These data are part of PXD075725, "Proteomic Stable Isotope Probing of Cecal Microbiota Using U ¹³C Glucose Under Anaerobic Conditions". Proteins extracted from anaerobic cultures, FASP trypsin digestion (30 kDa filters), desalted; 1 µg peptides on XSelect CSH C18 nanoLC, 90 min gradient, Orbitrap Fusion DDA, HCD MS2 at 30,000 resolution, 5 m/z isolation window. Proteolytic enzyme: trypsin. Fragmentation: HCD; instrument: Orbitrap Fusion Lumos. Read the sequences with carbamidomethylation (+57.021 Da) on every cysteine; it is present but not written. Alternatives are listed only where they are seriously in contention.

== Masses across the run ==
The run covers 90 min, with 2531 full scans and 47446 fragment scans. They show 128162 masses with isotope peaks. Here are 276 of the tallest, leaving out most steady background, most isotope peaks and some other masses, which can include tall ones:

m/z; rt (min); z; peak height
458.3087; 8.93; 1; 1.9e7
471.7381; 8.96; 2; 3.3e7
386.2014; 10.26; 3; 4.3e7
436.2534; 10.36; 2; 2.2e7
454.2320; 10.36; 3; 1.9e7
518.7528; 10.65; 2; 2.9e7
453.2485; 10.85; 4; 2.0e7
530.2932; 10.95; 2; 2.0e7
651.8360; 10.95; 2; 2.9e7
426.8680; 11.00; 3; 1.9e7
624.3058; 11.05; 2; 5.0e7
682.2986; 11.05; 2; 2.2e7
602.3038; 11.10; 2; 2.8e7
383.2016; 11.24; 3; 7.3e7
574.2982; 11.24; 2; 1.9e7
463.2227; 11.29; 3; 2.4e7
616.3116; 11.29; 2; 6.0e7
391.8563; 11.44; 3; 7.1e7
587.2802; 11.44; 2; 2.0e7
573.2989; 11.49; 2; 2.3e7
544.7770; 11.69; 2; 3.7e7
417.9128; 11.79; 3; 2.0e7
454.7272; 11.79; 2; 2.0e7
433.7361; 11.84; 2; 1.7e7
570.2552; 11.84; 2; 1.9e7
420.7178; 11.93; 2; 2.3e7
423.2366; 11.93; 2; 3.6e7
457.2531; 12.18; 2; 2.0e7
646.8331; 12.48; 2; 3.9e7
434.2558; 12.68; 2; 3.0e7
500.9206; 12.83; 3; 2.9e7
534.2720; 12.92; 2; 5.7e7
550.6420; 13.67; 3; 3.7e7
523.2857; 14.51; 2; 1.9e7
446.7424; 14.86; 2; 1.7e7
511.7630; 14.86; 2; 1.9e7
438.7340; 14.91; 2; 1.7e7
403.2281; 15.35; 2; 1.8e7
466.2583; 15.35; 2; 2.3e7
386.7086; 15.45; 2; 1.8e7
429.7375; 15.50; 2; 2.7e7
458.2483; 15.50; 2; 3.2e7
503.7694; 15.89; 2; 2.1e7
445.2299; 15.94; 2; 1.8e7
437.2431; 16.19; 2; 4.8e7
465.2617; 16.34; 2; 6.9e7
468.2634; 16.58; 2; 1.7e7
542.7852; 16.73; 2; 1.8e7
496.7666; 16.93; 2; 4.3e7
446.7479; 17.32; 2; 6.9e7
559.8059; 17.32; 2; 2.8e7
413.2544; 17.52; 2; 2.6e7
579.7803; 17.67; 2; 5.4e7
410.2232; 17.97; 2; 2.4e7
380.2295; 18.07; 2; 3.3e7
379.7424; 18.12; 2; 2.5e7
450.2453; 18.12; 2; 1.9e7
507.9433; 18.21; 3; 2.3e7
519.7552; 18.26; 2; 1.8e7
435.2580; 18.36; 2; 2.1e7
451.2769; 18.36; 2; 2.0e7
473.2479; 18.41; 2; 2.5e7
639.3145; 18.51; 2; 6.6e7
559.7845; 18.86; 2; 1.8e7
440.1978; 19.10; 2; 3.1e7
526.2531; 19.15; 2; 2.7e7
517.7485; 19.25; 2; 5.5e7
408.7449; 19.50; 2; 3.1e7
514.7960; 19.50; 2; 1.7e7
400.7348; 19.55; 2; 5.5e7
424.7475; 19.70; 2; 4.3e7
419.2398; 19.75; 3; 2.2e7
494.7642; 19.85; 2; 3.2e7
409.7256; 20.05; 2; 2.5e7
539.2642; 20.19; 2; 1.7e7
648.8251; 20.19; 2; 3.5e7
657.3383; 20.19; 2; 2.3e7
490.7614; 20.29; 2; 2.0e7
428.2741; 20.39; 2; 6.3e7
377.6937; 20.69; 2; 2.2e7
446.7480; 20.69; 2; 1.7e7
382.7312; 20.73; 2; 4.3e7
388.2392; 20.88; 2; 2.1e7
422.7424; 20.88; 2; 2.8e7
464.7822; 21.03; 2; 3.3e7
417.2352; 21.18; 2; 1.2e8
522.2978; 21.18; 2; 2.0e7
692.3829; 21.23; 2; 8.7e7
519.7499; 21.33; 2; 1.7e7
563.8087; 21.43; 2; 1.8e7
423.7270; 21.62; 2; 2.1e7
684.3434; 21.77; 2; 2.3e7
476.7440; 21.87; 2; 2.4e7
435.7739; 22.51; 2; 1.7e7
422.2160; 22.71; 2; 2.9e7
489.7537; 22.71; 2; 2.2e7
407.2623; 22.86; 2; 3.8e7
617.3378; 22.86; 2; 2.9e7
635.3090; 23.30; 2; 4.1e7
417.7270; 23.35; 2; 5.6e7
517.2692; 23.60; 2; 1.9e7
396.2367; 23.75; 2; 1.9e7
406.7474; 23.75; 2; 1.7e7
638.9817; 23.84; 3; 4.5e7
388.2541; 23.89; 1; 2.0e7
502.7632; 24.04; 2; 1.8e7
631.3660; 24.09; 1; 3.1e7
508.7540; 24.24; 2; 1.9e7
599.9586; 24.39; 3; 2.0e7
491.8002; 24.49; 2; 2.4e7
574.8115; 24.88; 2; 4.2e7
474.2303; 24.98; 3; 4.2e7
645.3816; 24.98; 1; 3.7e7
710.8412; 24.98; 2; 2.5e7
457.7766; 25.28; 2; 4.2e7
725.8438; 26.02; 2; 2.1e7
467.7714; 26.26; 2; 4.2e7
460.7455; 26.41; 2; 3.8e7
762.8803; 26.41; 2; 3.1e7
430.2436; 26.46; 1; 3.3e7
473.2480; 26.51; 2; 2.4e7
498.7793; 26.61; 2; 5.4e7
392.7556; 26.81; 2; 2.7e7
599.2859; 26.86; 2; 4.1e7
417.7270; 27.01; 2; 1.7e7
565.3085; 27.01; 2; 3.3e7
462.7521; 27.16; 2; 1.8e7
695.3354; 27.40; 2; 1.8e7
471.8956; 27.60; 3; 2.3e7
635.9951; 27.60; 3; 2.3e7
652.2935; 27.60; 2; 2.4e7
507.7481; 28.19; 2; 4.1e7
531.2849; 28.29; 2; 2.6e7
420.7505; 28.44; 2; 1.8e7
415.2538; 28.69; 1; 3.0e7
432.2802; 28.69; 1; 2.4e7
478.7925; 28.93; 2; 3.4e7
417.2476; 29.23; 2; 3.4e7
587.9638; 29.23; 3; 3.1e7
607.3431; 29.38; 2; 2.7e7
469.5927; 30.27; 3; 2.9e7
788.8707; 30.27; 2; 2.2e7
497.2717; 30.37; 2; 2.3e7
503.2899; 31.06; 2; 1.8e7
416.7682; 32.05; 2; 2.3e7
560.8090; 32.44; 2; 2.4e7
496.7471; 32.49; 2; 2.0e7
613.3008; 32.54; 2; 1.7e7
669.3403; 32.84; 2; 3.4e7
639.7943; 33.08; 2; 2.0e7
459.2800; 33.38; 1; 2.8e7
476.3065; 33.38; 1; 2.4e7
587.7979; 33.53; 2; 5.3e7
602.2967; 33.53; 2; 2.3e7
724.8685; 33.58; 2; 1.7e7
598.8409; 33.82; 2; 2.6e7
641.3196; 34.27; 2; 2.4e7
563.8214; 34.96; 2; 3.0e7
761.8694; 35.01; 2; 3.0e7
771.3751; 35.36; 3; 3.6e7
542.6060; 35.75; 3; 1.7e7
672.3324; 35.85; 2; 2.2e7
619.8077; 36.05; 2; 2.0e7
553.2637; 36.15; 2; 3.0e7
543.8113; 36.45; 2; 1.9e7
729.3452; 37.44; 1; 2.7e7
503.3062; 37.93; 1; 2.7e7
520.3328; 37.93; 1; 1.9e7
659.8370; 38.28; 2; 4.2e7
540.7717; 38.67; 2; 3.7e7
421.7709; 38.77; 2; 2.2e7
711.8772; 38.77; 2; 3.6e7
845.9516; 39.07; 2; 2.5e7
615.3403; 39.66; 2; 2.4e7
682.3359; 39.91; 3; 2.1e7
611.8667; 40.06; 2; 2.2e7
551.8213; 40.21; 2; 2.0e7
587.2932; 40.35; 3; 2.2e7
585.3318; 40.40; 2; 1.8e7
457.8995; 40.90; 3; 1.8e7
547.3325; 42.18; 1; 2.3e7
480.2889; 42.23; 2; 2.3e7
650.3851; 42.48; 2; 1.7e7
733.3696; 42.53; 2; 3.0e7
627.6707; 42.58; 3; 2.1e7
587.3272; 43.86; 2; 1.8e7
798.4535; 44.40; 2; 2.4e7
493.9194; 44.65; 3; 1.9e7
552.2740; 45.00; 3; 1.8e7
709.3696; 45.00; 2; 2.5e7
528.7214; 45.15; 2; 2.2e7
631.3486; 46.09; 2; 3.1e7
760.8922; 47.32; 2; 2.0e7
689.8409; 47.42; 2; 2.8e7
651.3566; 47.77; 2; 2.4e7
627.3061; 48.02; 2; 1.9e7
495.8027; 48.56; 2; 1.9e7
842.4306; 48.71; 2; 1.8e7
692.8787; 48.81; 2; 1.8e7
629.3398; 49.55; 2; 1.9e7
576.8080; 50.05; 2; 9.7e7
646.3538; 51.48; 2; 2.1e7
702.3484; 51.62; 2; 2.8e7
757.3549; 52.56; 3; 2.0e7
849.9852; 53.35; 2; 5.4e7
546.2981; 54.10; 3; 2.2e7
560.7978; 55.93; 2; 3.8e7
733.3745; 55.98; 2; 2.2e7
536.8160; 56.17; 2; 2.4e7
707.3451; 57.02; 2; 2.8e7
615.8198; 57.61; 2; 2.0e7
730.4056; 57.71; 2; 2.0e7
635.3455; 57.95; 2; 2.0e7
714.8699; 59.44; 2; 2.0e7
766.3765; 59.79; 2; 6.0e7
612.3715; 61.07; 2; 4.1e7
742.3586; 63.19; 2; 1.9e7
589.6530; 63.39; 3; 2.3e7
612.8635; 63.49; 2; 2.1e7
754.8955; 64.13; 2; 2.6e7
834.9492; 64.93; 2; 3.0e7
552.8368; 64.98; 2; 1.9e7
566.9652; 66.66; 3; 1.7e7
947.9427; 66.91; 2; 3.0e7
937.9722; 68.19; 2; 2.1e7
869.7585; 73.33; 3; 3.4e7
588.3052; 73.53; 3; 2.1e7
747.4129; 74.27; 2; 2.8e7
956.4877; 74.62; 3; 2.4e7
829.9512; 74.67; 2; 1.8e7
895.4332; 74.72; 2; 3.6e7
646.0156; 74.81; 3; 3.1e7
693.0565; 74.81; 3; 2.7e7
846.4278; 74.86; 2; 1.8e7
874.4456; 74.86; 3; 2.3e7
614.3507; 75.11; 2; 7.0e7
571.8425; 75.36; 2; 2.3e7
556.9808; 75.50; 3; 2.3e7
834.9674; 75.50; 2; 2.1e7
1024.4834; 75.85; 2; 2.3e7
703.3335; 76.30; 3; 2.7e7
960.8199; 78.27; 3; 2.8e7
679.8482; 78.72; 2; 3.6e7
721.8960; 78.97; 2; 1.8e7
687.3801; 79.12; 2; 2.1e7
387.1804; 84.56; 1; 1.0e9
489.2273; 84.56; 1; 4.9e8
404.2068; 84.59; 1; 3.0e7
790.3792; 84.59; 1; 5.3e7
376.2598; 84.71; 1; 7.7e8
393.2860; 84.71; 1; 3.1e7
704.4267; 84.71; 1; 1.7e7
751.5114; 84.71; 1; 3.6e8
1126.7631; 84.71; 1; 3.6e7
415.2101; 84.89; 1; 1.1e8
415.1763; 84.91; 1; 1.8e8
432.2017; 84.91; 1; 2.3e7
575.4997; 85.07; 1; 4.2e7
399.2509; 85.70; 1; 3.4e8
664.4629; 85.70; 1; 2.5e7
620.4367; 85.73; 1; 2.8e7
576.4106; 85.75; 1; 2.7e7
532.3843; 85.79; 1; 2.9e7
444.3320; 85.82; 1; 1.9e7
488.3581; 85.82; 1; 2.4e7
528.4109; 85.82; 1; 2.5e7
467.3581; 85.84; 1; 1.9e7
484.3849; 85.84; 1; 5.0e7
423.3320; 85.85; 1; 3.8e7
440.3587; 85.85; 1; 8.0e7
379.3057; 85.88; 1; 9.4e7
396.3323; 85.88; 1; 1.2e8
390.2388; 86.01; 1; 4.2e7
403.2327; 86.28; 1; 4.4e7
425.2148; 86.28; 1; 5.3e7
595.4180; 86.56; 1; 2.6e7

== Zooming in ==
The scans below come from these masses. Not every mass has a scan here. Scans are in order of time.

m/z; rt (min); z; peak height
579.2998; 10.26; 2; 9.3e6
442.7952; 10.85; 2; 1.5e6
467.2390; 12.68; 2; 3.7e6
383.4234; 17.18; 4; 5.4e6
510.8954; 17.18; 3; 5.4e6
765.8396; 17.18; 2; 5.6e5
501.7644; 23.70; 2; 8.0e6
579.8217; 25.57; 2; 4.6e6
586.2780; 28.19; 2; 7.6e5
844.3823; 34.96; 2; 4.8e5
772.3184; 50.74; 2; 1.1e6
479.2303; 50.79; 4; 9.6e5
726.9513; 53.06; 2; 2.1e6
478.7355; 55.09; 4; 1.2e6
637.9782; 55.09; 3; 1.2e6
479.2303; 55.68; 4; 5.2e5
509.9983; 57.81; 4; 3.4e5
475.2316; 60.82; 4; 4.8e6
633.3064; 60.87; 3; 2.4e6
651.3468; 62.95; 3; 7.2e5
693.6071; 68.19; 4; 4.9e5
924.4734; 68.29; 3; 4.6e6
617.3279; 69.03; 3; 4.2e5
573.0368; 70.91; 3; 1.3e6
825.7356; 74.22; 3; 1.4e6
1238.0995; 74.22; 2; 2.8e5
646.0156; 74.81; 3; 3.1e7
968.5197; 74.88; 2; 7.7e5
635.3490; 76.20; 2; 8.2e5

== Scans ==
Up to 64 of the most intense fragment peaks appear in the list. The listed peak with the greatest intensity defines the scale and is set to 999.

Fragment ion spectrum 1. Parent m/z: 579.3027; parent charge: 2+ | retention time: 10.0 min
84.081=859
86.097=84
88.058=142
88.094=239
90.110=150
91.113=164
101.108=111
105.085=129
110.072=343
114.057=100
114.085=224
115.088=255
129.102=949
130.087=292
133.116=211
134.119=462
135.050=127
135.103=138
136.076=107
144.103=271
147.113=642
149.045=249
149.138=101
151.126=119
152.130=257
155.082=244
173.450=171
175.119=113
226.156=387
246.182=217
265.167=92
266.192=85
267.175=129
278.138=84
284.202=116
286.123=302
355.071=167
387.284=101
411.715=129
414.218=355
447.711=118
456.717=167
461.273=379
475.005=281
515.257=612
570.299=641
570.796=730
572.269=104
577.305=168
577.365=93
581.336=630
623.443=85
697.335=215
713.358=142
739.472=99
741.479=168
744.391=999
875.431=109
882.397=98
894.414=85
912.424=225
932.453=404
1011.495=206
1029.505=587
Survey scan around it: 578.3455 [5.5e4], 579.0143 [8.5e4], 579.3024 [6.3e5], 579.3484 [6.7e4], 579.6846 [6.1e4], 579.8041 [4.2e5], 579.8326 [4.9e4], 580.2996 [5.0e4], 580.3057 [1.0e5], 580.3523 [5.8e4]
What it could be: {"KPGMPADNTVK": "99%"}
Ions assigned: imm. K-NH3 (84.081), a(1) (101.108), y(1)-H2O (129.102), y(1)-NH3 (130.087), y(1) (147.113), int PG (155.082), b(2) (226.156), y(2) (246.182), b(3)-H2O (265.167), int PGM (286.123), b(4) (414.218), b(9)-H2O 2+ (447.711), b(9) 2+ (456.717), y(4) (461.273), y(10) 2+ (515.257), precursor-H2O 2+ (570.299), precursor-NH3 2+ (570.796), b(7) (697.335), y(7) (744.391), y(8) (875.431), b(9)-H2O (894.414), b(9) (912.424), y(9) (932.453), b(10) (1011.495), y(10) (1029.505)

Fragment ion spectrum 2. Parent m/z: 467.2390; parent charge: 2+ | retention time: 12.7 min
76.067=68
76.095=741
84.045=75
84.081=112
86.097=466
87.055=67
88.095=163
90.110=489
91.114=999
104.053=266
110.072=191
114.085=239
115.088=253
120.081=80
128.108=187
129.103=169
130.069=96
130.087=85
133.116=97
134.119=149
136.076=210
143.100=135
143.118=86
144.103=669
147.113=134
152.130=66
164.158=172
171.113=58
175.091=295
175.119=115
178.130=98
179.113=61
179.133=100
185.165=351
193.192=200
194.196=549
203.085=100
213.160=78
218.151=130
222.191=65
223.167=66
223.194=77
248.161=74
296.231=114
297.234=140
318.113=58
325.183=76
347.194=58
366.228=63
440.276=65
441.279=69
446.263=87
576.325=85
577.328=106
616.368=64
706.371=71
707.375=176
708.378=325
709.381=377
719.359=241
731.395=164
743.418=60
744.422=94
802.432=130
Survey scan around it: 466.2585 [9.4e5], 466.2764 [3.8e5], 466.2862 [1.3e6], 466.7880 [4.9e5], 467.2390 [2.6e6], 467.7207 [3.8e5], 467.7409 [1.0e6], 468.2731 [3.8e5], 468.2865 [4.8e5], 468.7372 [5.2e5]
What it could be: {"MADAVVEAK": "90%"}
Ions assigned: imm. E-H2O (84.045), imm. K-NH3 (84.081), imm. M (104.053), y(1)-H2O (129.103), y(1)-NH3 (130.087), y(1) (147.113), a(2) (175.091), b(2) (203.085), y(2) (218.151), b(3) (318.113), y(3) (347.194), y(4) (446.263), y(6) (616.368), y(7) (731.395), y(8) (802.432)

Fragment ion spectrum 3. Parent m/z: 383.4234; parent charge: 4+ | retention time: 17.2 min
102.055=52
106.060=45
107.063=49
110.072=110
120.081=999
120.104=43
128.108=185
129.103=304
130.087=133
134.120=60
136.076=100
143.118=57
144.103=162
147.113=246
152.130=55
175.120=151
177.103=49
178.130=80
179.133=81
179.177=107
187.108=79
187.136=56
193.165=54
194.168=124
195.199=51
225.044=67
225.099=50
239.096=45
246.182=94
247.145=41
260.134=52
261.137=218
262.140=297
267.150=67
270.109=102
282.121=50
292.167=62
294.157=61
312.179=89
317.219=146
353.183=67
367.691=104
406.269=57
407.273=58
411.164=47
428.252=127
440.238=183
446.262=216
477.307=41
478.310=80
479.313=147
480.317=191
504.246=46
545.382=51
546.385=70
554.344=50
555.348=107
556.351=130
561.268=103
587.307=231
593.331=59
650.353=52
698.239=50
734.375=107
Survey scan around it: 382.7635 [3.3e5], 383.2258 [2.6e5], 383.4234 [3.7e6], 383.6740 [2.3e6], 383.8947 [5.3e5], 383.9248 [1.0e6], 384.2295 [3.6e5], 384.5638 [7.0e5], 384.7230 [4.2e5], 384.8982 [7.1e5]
What it could be: {"GSHEN(+0.98)GDVFFQHR": "95%"}
Ions assigned: imm. E (102.055), imm. H (110.072), imm. F (120.081), y(1) (175.120), b(3) (282.121), y(4) 2+ (294.157), y(2) (312.179), y(5) 2+ (367.691), b(4) (411.164), y(3) (440.238), y(4) (587.307), b(7) (698.239), y(5) (734.375)

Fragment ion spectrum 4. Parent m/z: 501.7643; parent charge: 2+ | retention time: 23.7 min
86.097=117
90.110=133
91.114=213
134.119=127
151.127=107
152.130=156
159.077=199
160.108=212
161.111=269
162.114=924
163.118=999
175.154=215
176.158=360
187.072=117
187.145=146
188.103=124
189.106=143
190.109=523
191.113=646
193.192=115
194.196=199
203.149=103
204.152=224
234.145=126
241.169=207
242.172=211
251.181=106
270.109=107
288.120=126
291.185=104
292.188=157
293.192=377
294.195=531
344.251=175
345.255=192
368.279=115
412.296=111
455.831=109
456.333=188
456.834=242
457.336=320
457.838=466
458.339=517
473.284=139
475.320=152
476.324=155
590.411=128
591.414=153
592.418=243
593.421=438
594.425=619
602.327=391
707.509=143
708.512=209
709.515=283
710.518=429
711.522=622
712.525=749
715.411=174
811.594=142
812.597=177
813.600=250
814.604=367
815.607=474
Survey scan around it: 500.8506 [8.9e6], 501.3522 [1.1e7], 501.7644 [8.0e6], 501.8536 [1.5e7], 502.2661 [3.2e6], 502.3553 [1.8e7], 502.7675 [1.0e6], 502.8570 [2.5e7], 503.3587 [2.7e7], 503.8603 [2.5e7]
What it could be: {"EGTIIEQGR": "45%", "something else": "55%"}
Ions assigned: imm. L/I (86.097), a(2) (159.077), b(2) (187.072), b(3)-H2O (270.109), b(3) (288.120), y(5) (602.327), y(6) (715.411)

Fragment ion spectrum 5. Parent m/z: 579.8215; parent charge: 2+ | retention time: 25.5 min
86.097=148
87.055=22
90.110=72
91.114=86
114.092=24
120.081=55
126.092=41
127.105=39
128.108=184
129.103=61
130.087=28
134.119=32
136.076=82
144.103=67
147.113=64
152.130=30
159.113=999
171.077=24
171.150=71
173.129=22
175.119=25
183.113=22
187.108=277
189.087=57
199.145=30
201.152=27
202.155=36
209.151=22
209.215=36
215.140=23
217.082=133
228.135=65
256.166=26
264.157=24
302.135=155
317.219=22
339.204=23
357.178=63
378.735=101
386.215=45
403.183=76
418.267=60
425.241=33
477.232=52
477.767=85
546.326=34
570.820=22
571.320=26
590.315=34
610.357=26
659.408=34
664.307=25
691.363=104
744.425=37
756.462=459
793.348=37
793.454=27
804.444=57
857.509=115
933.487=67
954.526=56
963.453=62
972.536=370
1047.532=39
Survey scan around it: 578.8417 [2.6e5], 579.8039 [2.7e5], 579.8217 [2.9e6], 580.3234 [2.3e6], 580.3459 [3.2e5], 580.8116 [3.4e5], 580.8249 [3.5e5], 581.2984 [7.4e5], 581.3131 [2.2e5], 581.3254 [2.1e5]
What it could be: {"SVDTPLQTGIK": "99%"}
Ions assigned: imm. L/I (86.097), y(1)-H2O (129.103), y(1)-NH3 (130.087), y(1) (147.113), a(2) (159.113), b(2) (187.108), int DT-CO (189.087), int DT (217.082), b(3) (302.135), y(3) (317.219), int PLQ (339.204), y(7) 2+ (378.735), b(4) (403.183), y(4) (418.267), y(9)-H2O 2+ (477.767), y(5) (546.326), precursor-H2O 2+ (570.820), precursor-H2O 2+ isotope (571.320), int PLQTGI (610.357), y(6) (659.408), y(7) (756.462), y(8) (857.509), y(9)-H2O (954.526), y(9) (972.536)

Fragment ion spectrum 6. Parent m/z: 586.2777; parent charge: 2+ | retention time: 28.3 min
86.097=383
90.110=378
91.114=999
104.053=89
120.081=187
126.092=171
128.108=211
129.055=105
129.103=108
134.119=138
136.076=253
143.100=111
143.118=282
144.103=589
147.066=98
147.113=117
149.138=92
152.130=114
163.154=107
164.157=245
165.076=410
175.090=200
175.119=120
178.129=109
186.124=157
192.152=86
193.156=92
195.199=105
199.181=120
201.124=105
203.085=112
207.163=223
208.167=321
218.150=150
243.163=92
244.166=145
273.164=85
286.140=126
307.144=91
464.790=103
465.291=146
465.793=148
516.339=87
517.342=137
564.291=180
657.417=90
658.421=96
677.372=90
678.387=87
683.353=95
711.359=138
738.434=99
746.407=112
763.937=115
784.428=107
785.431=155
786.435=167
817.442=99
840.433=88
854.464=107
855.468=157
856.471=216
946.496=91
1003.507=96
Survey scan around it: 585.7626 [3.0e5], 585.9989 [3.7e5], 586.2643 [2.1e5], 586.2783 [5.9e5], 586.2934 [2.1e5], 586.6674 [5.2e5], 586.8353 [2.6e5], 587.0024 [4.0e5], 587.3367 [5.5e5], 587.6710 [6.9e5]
What it could be: {"MAEYSLAVCK": "90%"}
Ions assigned: imm. L/I (86.097), imm. M (104.053), y(1)-H2O (129.103), imm. Y (136.076), y(1) (147.113), a(2) (175.090), b(2) (203.085), y(2) (307.144), y(6) (677.372), y(7) (840.433)

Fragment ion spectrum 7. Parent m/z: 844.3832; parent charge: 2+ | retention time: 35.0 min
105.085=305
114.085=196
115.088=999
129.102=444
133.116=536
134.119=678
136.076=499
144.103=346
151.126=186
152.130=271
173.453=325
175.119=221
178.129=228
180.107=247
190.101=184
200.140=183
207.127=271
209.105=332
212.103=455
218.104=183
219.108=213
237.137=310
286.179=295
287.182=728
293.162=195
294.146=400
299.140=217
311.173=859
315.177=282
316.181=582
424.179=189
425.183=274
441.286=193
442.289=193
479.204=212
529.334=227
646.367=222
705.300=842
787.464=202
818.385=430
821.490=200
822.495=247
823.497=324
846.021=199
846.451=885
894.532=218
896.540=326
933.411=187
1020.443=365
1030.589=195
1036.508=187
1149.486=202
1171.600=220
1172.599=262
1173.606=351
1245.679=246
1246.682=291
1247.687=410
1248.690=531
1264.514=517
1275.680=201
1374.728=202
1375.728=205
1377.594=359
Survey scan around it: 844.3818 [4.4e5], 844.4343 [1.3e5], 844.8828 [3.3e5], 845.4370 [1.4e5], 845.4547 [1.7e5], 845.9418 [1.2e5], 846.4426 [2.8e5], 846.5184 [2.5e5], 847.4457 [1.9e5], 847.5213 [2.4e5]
What it could be: {"NPVLDESDLPEGCSR": "99%"}
Ions assigned: y(1) (175.119), b(2) (212.103), b(3)-H2O (293.162), b(3)-NH3 (294.146), b(3) (311.173), y(4) (479.204), y(6) (705.300), y(7) (818.385), y(8) (933.411), y(9) (1020.443), y(10) (1149.486), y(11) (1264.514), y(12) (1377.594)

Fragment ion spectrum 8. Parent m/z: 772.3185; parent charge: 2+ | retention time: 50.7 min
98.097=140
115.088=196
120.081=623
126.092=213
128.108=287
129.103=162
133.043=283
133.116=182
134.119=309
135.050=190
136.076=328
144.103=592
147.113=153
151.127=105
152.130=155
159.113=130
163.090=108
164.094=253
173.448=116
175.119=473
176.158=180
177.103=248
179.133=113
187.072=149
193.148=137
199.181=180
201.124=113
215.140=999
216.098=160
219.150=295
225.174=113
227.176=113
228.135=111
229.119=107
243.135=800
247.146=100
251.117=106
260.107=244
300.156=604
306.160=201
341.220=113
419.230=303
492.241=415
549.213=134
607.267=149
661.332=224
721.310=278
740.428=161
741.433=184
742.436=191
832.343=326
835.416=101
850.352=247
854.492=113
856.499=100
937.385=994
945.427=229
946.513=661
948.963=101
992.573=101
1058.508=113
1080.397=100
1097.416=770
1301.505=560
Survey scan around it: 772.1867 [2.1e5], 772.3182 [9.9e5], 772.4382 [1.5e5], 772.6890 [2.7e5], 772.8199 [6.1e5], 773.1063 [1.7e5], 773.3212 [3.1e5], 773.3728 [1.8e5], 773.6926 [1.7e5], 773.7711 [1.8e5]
What it could be: {"LEGFCSENDWMR": "99%"}
Ions assigned: imm. F (120.081), imm. C(cam) (133.043), y(1) (175.119), int EG (187.072), a(2) (215.140), b(2) (243.135), b(3) (300.156), y(2) (306.160), y(3) (492.241), y(8) 2+ (549.213), y(4) (607.267), y(5) (721.310), y(6)-H2O (832.343), y(6) (850.352), y(8)-NH3 (1080.397), y(8) (1097.416), y(10) (1301.505)

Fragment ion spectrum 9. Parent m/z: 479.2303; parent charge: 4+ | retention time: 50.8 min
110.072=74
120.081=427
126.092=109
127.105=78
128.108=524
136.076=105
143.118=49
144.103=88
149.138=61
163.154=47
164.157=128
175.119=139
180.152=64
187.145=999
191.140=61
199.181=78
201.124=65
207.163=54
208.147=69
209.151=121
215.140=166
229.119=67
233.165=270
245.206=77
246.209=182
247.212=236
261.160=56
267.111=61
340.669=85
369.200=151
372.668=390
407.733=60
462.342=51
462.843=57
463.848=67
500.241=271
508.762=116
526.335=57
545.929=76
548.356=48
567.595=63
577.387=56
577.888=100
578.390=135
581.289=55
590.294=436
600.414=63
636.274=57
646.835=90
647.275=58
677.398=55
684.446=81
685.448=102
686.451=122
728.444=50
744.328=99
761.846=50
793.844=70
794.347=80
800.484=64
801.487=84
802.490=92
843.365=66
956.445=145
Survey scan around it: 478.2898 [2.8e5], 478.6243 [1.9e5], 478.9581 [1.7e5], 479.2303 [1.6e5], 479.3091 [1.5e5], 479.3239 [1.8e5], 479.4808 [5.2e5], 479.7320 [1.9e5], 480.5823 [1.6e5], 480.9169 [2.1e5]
What it could be: {"TLIDSLHEFNPM(+15.99)MGHR": "95%"}
Ions assigned: imm. H (110.072), imm. F (120.081), y(1) (175.119), a(2) (187.145), b(2) (215.140), y(6)-CH4SO 2+ (340.669), y(3) (369.200), y(6) 2+ (372.668), y(4) (500.241), y(10) 2+ (636.274), y(5) (647.275), y(6) (744.328), y(13)-CH4SO 2+ (761.846), y(13) 2+ (793.844), y(13) 2+ isotope (794.347)

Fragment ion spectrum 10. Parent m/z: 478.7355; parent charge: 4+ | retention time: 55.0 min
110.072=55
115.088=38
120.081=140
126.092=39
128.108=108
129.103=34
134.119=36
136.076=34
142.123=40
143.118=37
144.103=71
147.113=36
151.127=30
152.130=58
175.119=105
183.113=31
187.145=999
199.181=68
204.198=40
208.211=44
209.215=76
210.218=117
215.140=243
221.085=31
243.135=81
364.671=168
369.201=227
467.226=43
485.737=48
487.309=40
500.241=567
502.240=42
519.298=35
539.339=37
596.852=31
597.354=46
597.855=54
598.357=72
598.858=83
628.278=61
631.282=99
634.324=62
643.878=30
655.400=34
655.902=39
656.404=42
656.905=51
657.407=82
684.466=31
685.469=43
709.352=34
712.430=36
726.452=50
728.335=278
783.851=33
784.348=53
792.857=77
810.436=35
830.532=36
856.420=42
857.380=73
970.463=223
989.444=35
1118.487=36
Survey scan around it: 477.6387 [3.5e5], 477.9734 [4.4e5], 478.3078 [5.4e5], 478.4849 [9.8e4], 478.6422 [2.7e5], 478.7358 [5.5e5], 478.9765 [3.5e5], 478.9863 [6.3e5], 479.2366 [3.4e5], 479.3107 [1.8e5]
What it could be: no peptide assigned

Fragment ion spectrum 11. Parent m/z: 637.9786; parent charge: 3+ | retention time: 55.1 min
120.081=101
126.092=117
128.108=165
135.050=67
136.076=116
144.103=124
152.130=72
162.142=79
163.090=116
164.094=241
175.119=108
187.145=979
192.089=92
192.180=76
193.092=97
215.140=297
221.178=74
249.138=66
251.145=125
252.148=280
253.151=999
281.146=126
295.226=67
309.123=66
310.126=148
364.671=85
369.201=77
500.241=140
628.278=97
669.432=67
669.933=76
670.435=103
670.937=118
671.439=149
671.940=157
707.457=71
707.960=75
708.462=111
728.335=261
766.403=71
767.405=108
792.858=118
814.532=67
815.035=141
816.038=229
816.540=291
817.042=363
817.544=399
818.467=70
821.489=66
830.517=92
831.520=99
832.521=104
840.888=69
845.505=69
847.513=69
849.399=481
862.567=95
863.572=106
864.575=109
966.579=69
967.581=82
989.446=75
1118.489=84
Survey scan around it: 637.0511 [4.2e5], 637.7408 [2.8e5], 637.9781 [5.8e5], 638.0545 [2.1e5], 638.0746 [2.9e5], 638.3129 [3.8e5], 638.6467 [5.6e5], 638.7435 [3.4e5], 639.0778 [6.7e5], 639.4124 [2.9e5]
What it could be: no confident match

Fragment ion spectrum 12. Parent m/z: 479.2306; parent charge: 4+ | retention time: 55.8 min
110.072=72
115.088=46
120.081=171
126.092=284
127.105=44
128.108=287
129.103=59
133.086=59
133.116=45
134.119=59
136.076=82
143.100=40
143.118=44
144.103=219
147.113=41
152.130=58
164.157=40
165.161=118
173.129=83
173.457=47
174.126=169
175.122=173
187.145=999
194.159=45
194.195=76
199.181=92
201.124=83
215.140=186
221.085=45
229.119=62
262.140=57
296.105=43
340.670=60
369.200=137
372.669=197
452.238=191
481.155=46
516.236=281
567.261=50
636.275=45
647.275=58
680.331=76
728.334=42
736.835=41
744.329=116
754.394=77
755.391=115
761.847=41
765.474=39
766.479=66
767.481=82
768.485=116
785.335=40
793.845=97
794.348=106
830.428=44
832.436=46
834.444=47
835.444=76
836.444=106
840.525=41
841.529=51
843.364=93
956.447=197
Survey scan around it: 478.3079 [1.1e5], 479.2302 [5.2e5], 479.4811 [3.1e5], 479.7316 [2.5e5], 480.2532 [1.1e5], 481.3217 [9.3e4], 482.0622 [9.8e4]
The same precursor as scan 9, but 5 min later. A modification may sit on another residue here, which would move the fragments between the two sites. Recurring here: that scan's b(2), y(3), y(5), y(6), y(6) 2+, y(10) 2+ and y(13) 2+.
What it could be: {"TLIDSLHEFNPMM(+15.99)GHR": "95%"}
Ions assigned: imm. H (110.072), imm. F (120.081), a(2) (187.145), b(2) (215.140), y(6)-CH4SO 2+ (340.670), y(3) (369.200), y(6) 2+ (372.669), y(4)-CH4SO (452.238), y(4) (516.236), y(14) 3+ (567.261), y(10) 2+ (636.275), y(5) (647.275), y(6)-CH4SO (680.331), y(6) (744.329), y(13)-CH4SO 2+ (761.847), y(13)-NH3 2+ (785.335), y(13) 2+ (793.845), y(13) 2+ isotope (794.348)

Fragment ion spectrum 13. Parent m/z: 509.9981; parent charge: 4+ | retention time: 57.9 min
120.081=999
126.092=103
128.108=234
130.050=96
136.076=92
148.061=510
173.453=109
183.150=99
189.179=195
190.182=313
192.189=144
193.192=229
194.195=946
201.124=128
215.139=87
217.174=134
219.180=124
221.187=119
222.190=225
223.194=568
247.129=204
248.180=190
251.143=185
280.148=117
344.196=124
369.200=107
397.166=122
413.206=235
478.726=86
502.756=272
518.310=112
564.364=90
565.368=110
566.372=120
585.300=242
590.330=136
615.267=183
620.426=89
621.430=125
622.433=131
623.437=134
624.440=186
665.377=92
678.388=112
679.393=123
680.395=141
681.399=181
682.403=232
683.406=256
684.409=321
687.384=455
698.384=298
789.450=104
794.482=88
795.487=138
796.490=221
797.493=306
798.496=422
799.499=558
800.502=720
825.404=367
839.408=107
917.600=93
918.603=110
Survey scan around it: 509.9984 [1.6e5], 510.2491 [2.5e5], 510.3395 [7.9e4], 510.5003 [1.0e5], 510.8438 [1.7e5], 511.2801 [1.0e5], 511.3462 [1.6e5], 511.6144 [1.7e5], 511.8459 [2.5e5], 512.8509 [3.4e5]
What it could be: {"VHCIITDIEMPIMDGHR": "90%"}
Ions assigned: y(3) (369.200), b(3) (397.166), y(7) 2+ (413.206), y(8) 2+ (478.726), y(5) (615.267), y(7) (825.404), b(7) (839.408)

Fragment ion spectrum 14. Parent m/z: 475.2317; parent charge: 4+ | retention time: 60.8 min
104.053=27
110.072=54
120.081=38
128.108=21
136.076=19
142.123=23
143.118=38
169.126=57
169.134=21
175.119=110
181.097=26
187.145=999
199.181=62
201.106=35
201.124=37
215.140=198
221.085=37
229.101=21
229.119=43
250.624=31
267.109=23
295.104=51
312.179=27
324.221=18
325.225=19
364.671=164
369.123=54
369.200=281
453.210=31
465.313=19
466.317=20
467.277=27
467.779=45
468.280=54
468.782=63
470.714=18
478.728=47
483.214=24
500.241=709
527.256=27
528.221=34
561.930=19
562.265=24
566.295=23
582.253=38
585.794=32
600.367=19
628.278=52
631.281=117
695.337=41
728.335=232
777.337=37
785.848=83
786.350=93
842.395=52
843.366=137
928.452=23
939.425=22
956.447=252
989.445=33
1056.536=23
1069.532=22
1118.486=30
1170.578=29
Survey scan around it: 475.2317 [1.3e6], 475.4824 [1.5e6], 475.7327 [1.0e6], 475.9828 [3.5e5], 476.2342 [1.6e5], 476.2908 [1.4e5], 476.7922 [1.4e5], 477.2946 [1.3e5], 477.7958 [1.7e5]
Against scan 9, the neutral mass is about 15.99 Da lighter. Recurring here: scan 9's b(2), y(1), y(3) and y(4). Moved by the same mass, divided by the ion's charge: that scan's y(5) to 631.281, y(6) to 728.335, y(6) 2+ to 364.671, y(10) 2+ to 628.278, y(13) 2+ to 785.848.
What it could be: {"TLIDSLHEFNPMMGHR": "99%"}
Ions assigned: imm. M (104.053), imm. H (110.072), imm. F (120.081), y(1) (175.119), a(2) (187.145), int PM-CO (201.106), int SL (201.124), b(2) (215.140), int PM (229.101), int ID (229.119), y(4) 2+ (250.624), int HE (267.109), y(2) (312.179), y(6) 2+ (364.671), y(3) (369.200), int DSLH (453.210), y(4)-NH3 (483.214), y(4) (500.241), int HEFN (528.221), y(14) 3+ (561.930), y(14) 3+ isotope (562.265), b(10) 2+ (585.794), y(10) 2+ (628.278), y(5) (631.281), y(6) (728.335), y(13)-NH3 2+ (777.337), y(13) 2+ (785.848), y(13) 2+ isotope (786.350), y(14) 2+ (842.395), y(8) (989.445), b(9) (1056.536), y(9) (1118.486), b(10) (1170.578)

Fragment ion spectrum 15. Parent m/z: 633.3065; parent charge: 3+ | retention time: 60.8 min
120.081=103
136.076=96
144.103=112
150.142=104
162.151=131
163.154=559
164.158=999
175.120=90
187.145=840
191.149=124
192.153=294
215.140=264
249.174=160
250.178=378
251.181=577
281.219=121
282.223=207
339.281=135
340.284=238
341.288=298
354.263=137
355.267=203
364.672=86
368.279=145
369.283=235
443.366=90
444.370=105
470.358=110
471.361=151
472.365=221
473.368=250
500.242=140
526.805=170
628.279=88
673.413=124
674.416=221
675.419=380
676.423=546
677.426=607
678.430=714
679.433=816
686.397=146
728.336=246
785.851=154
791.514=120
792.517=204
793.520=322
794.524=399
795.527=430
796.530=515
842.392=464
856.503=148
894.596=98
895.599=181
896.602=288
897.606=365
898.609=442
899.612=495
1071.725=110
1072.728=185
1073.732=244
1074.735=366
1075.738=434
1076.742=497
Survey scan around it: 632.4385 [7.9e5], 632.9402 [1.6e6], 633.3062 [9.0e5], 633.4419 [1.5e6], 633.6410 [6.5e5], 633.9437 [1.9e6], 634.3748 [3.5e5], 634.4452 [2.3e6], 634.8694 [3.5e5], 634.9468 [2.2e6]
Same neutral mass as scan 14, in a different charge state and at about the same time. The peaks in common include that scan's b(2), y(1), y(4), y(6), y(6) 2+, y(10) 2+ and y(13) 2+.
What it could be: {"TLIDSLHEFNPMMGHR": "90%"}
Ions assigned: imm. F (120.081), y(1) (175.120), a(2) (187.145), b(2) (215.140), y(6) 2+ (364.672), y(4) (500.242), y(10) 2+ (628.279), y(6) (728.336), y(13) 2+ (785.851)

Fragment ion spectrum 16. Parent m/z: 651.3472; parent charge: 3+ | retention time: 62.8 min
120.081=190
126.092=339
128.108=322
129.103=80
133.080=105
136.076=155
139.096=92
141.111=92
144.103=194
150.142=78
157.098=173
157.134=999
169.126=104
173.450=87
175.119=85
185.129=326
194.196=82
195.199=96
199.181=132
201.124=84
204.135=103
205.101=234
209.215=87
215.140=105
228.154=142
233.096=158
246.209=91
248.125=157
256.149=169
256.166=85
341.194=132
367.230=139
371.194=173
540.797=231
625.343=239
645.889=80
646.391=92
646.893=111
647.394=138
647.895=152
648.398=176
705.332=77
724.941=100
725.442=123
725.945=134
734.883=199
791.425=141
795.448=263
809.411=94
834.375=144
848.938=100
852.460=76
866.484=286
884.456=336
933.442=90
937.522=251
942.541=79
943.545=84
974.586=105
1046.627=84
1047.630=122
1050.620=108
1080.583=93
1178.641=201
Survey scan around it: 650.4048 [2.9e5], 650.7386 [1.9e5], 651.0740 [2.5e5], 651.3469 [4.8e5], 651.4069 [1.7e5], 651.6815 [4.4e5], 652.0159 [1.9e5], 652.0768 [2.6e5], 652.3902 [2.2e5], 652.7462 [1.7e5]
What it could be: {"AIADLGVDM(+15.99)LAAGIGNIHGK": "99%"}
Ions assigned: y(1)-H2O (129.103), a(2) (157.134), b(2) (185.129), y(2) (204.135), b(3) (256.166), y(3) (341.194), b(4) (371.194), y(6) (625.343), y(15) 2+ (734.883), y(16) 2+ (791.425), y(8) (795.448), y(17) 2+ (848.938), y(18)-CH4SO 2+ (852.460), y(9) (866.484), y(18) 2+ (884.456), y(10) (937.522)

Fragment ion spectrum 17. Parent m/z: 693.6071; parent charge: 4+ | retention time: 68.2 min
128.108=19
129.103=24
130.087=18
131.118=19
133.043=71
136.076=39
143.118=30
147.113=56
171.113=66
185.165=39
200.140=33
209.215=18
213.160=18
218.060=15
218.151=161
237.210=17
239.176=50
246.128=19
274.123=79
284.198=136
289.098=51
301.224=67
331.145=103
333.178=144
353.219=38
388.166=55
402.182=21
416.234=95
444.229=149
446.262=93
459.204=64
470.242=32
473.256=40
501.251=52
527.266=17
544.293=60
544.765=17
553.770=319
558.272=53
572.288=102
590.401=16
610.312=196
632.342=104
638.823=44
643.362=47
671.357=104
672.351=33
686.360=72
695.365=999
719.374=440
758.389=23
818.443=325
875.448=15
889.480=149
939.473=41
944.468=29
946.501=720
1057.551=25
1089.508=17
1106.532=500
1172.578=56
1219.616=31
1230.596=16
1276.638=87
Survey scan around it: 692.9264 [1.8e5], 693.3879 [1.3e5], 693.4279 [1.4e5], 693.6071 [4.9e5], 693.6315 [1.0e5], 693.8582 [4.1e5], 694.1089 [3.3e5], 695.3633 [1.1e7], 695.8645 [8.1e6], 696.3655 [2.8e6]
What it could be: {"VIAEAEAYNGPSLIIGYAPCELHGVK": "60%", "something else": "40%"}
Ions assigned: y(1)-H2O (129.103), y(1)-NH3 (130.087), imm. C(cam) (133.043), imm. Y (136.076), y(1) (147.113), a(2) (185.165), b(2) (213.160), b(3) (284.198), y(8) 2+ (470.242), y(8) (939.473), y(11) (1230.596)

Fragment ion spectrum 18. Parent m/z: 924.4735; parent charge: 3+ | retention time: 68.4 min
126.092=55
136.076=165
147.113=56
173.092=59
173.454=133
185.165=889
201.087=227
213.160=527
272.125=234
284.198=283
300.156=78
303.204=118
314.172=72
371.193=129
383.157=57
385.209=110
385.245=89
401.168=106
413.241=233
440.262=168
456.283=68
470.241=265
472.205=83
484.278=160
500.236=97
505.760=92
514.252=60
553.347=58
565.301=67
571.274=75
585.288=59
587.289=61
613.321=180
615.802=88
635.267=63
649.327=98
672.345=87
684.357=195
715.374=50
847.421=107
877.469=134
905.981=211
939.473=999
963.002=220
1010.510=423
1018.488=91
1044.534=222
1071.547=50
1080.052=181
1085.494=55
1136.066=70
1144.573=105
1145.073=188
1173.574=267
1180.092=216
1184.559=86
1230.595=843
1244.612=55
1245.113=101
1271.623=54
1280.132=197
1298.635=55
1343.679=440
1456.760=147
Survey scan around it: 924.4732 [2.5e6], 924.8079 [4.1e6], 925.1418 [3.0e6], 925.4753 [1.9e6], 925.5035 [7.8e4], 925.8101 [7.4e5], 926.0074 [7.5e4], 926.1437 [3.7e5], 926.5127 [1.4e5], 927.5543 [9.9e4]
What it could be: {"VIAEAEAYNGPSLIIGYAPCELHGVK": "99%"}
Ions assigned: imm. Y (136.076), y(1) (147.113), int AE-CO (173.092), a(2) (185.165), int AE (201.087), b(2) (213.160), int AEA (272.125), b(3) (284.198), y(3) (303.204), int IAE (314.172), int IAEA (385.209), a(4) (385.245), int AEAE (401.168), b(4) (413.241), y(4) (440.262), a(5) (456.283), y(8) 2+ (470.241), b(5) (484.278), y(9) 2+ (505.760), y(5) (553.347), y(10) 2+ (587.289), b(6) (613.321), y(11) 2+ (615.802), y(12) 2+ (672.345), b(7) (684.357), b(8) (847.421), y(16) 2+ (877.469), y(17) 2+ (905.981), y(8) (939.473), y(18) 2+ (963.002), y(9) (1010.510), b(10) (1018.488), y(19) 2+ (1044.534), y(20)-NH3 2+ (1071.547), y(20) 2+ (1080.052), y(21)-NH3 2+ (1136.066), y(21) 2+ (1144.573), y(21) 2+ isotope (1145.073), y(10) (1173.574), y(22) 2+ (1180.092), b(12)-H2O (1184.559), y(11) (1230.595), y(23) 2+ (1244.612), y(23) 2+ isotope (1245.113), y(24)-NH3 2+ (1271.623), y(24) 2+ (1280.132), b(13)-NH3 (1298.635), y(12) (1343.679), y(13) (1456.760)

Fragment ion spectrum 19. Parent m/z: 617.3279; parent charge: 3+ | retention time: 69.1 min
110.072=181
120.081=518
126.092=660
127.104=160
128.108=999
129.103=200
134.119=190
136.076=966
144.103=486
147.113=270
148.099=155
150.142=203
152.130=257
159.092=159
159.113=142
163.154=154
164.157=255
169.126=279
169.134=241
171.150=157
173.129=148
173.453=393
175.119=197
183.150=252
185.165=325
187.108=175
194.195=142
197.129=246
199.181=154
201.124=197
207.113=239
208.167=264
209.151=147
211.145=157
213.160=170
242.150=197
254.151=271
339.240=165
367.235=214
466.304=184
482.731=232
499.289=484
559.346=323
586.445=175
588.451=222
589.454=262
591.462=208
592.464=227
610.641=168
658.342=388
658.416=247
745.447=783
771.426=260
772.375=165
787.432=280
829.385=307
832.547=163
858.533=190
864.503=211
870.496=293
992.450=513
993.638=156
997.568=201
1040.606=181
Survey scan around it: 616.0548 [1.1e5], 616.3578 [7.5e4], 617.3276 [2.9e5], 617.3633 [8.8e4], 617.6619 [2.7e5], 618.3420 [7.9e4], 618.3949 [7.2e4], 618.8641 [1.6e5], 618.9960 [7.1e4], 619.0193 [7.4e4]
What it could be: {"YTQLHDAYISVVEALK": "90%"}
Ions assigned: imm. H (110.072), y(1)-H2O (129.103), imm. Y (136.076), y(1) (147.113), y(5) (559.346), y(6) (658.416), y(7) (745.447), b(7) (829.385), y(8) (858.533), b(8) (992.450)

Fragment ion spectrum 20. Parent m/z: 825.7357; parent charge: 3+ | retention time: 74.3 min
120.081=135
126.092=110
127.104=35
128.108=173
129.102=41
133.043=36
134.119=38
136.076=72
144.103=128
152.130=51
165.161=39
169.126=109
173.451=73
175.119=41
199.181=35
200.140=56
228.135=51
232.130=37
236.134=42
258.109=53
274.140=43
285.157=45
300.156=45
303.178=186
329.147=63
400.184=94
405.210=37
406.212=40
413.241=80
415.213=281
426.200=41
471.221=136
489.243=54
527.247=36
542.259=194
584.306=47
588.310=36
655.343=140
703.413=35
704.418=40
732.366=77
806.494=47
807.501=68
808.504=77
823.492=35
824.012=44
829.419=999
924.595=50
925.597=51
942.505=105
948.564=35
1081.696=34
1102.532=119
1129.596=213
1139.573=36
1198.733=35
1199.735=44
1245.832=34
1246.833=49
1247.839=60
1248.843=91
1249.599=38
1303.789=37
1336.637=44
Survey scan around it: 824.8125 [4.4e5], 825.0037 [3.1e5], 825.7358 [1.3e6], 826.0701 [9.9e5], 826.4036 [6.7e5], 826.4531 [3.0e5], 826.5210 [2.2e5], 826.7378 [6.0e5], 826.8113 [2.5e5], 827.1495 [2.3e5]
What it could be: {"AADAAAAIGEGLQSFCIPGSVADQR": "99%"}
Ions assigned: imm. F (120.081), imm. C(cam) (133.043), y(1) (175.119), b(3) (258.109), int AAAA (285.157), int IGE (300.156), y(2) (303.178), b(4) (329.147), b(5) (400.184), y(8)-H2O 2+ (406.212), y(8) 2+ (415.213), b(6) (471.221), y(4) (489.243), int PGSVAD (527.247), b(7) (542.259), y(5) (588.310), b(8) (655.343), y(7) (732.366), y(8) (829.419), y(9) (942.505), y(10) (1102.532), b(13) (1139.573), y(11) (1249.599), y(12) (1336.637)

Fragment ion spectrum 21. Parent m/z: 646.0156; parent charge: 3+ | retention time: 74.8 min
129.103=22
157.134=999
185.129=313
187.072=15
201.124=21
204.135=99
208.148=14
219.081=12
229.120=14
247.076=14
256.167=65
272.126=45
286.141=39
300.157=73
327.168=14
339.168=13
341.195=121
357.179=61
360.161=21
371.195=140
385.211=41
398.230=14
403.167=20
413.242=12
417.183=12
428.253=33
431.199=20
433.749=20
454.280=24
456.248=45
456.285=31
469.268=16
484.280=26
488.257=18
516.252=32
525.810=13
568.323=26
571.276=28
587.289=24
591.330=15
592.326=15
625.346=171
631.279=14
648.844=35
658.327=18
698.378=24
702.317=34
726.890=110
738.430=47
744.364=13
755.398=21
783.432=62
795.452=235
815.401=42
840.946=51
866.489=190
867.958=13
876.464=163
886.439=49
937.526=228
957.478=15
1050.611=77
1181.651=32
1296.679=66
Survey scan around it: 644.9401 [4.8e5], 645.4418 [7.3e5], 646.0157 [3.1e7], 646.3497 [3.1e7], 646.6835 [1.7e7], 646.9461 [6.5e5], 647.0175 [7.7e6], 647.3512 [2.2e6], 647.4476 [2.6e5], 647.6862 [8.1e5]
Compared with scan 16, the neutral mass is about 15.99 Da lighter. Recurring here: scan 16's b(3), b(4), y(2), y(3), y(6), y(8), y(9) and y(10). Shifted by that mass, divided by the ion's charge: that scan's y(15) 2+ to 726.890, y(16) 2+ to 783.432, y(17) 2+ to 840.946, y(18) 2+ to 876.464.
What it could be: {"AIADLGVDMLAAGIGNIHGK": "99%"}
Ions assigned: y(1)-H2O (129.103), a(2) (157.134), b(2) (185.129), int AD (187.072), int DL-CO (201.124), y(2) (204.135), int DM-CO (219.081), int DL (229.120), int DM (247.076), b(3) (256.167), int GVD (272.126), int DLG (286.141), int IAD (300.157), y(3) (341.195), int ADLG (357.179), int DML (360.161), b(4) (371.195), int DLGV (385.211), y(8) 2+ (398.230), int GVDM (403.167), int IADL (413.242), int DMLA (431.199), y(9) 2+ (433.749), y(4) (454.280), a(5) (456.285), y(10) 2+ (469.268), b(5) (484.280), y(11) 2+ (525.810), y(5) (568.323), y(12) 2+ (591.330), y(6) (625.346), y(13) 2+ (648.844), y(14) 2+ (698.378), y(15) 2+ (726.890), y(7) (738.430), b(8) (755.398), y(16) 2+ (783.432), y(8) (795.452), y(17) 2+ (840.946), y(9) (866.489), y(18)-NH3 2+ (867.958), y(18) 2+ (876.464), b(9) (886.439), y(10) (937.526), y(11) (1050.611), y(12) (1181.651), y(13) (1296.679)

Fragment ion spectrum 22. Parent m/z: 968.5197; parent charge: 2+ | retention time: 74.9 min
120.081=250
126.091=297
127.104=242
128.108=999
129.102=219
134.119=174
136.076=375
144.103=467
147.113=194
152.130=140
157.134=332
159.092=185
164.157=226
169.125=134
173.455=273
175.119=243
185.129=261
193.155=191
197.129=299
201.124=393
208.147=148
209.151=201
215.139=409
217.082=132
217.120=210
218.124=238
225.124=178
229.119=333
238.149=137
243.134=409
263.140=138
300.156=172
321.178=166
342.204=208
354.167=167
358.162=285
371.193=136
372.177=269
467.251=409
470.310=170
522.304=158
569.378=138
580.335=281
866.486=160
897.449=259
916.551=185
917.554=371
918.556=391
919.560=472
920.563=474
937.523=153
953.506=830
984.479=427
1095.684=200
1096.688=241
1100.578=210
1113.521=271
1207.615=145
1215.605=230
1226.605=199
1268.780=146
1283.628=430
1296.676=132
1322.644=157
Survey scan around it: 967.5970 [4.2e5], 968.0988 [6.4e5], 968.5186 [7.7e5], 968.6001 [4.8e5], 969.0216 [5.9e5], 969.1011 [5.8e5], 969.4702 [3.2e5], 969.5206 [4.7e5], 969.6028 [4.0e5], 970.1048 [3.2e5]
The same neutral mass as scan 21, at another charge and at about the same time. The peaks in common include that scan's b(2), b(4), y(9), y(10) and y(13).
What it could be: {"AIADLGVDMLAAGIGNIHGK": "90%"}
Ions assigned: y(1)-H2O (129.102), y(1) (147.113), a(2) (157.134), b(2) (185.129), b(4) (371.193), y(9) (866.486), y(10) (937.523), y(13) (1296.676)

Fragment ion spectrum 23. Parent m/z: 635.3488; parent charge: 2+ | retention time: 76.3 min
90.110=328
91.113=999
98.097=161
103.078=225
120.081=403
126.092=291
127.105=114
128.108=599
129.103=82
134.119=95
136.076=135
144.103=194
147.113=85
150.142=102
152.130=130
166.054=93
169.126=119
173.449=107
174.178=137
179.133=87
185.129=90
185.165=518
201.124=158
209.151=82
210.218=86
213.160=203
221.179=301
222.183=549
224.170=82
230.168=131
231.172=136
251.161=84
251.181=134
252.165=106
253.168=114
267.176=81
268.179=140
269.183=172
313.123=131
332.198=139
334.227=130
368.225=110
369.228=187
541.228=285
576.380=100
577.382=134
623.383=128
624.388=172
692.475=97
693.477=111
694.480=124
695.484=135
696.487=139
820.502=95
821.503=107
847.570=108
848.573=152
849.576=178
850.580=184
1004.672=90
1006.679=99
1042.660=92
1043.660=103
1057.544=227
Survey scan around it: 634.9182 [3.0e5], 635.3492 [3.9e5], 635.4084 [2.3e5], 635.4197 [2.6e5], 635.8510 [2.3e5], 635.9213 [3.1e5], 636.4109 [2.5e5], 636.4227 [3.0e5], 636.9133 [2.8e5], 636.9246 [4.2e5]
What it could be: {"VIAAFEMLFTK": "60%", "something else": "40%"}
Ions assigned: imm. F (120.081), y(1)-H2O (129.103), y(1) (147.113), a(2) (185.165), b(2) (213.160), y(9) (1057.544)

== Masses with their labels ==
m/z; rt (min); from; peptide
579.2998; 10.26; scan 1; KPGMPADNTVK
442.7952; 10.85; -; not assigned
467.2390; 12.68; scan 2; MADAVVEAK
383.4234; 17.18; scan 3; GSHEN(+0.98)GDVFFQHR
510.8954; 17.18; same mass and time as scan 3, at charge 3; GSHEN(+0.98)GDVFFQHR
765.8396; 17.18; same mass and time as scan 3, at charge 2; GSHEN(+0.98)GDVFFQHR
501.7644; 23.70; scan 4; EGTIIEQGR (only a guess)
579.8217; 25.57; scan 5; SVDTPLQTGIK
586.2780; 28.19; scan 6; MAEYSLAVCK
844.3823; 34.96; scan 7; NPVLDESDLPEGCSR
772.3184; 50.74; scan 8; LEGFCSENDWMR
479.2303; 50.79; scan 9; TLIDSLHEFNPM(+15.99)MGHR
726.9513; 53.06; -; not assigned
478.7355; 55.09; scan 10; not assigned
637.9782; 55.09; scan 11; not assigned
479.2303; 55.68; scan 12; TLIDSLHEFNPMM(+15.99)GHR
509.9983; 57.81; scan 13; VHCIITDIEMPIMDGHR
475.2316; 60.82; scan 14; TLIDSLHEFNPMMGHR
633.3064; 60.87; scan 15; TLIDSLHEFNPMMGHR
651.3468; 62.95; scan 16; AIADLGVDM(+15.99)LAAGIGNIHGK
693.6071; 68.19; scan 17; VIAEAEAYNGPSLIIGYAPCELHGVK (uncertain)
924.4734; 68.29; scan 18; VIAEAEAYNGPSLIIGYAPCELHGVK
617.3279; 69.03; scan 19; YTQLHDAYISVVEALK
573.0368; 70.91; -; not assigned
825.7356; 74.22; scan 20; AADAAAAIGEGLQSFCIPGSVADQR
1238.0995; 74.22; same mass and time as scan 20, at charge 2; AADAAAAIGEGLQSFCIPGSVADQR
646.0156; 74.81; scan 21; AIADLGVDMLAAGIGNIHGK
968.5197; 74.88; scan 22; AIADLGVDMLAAGIGNIHGK
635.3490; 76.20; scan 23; VIAAFEMLFTK (uncertain)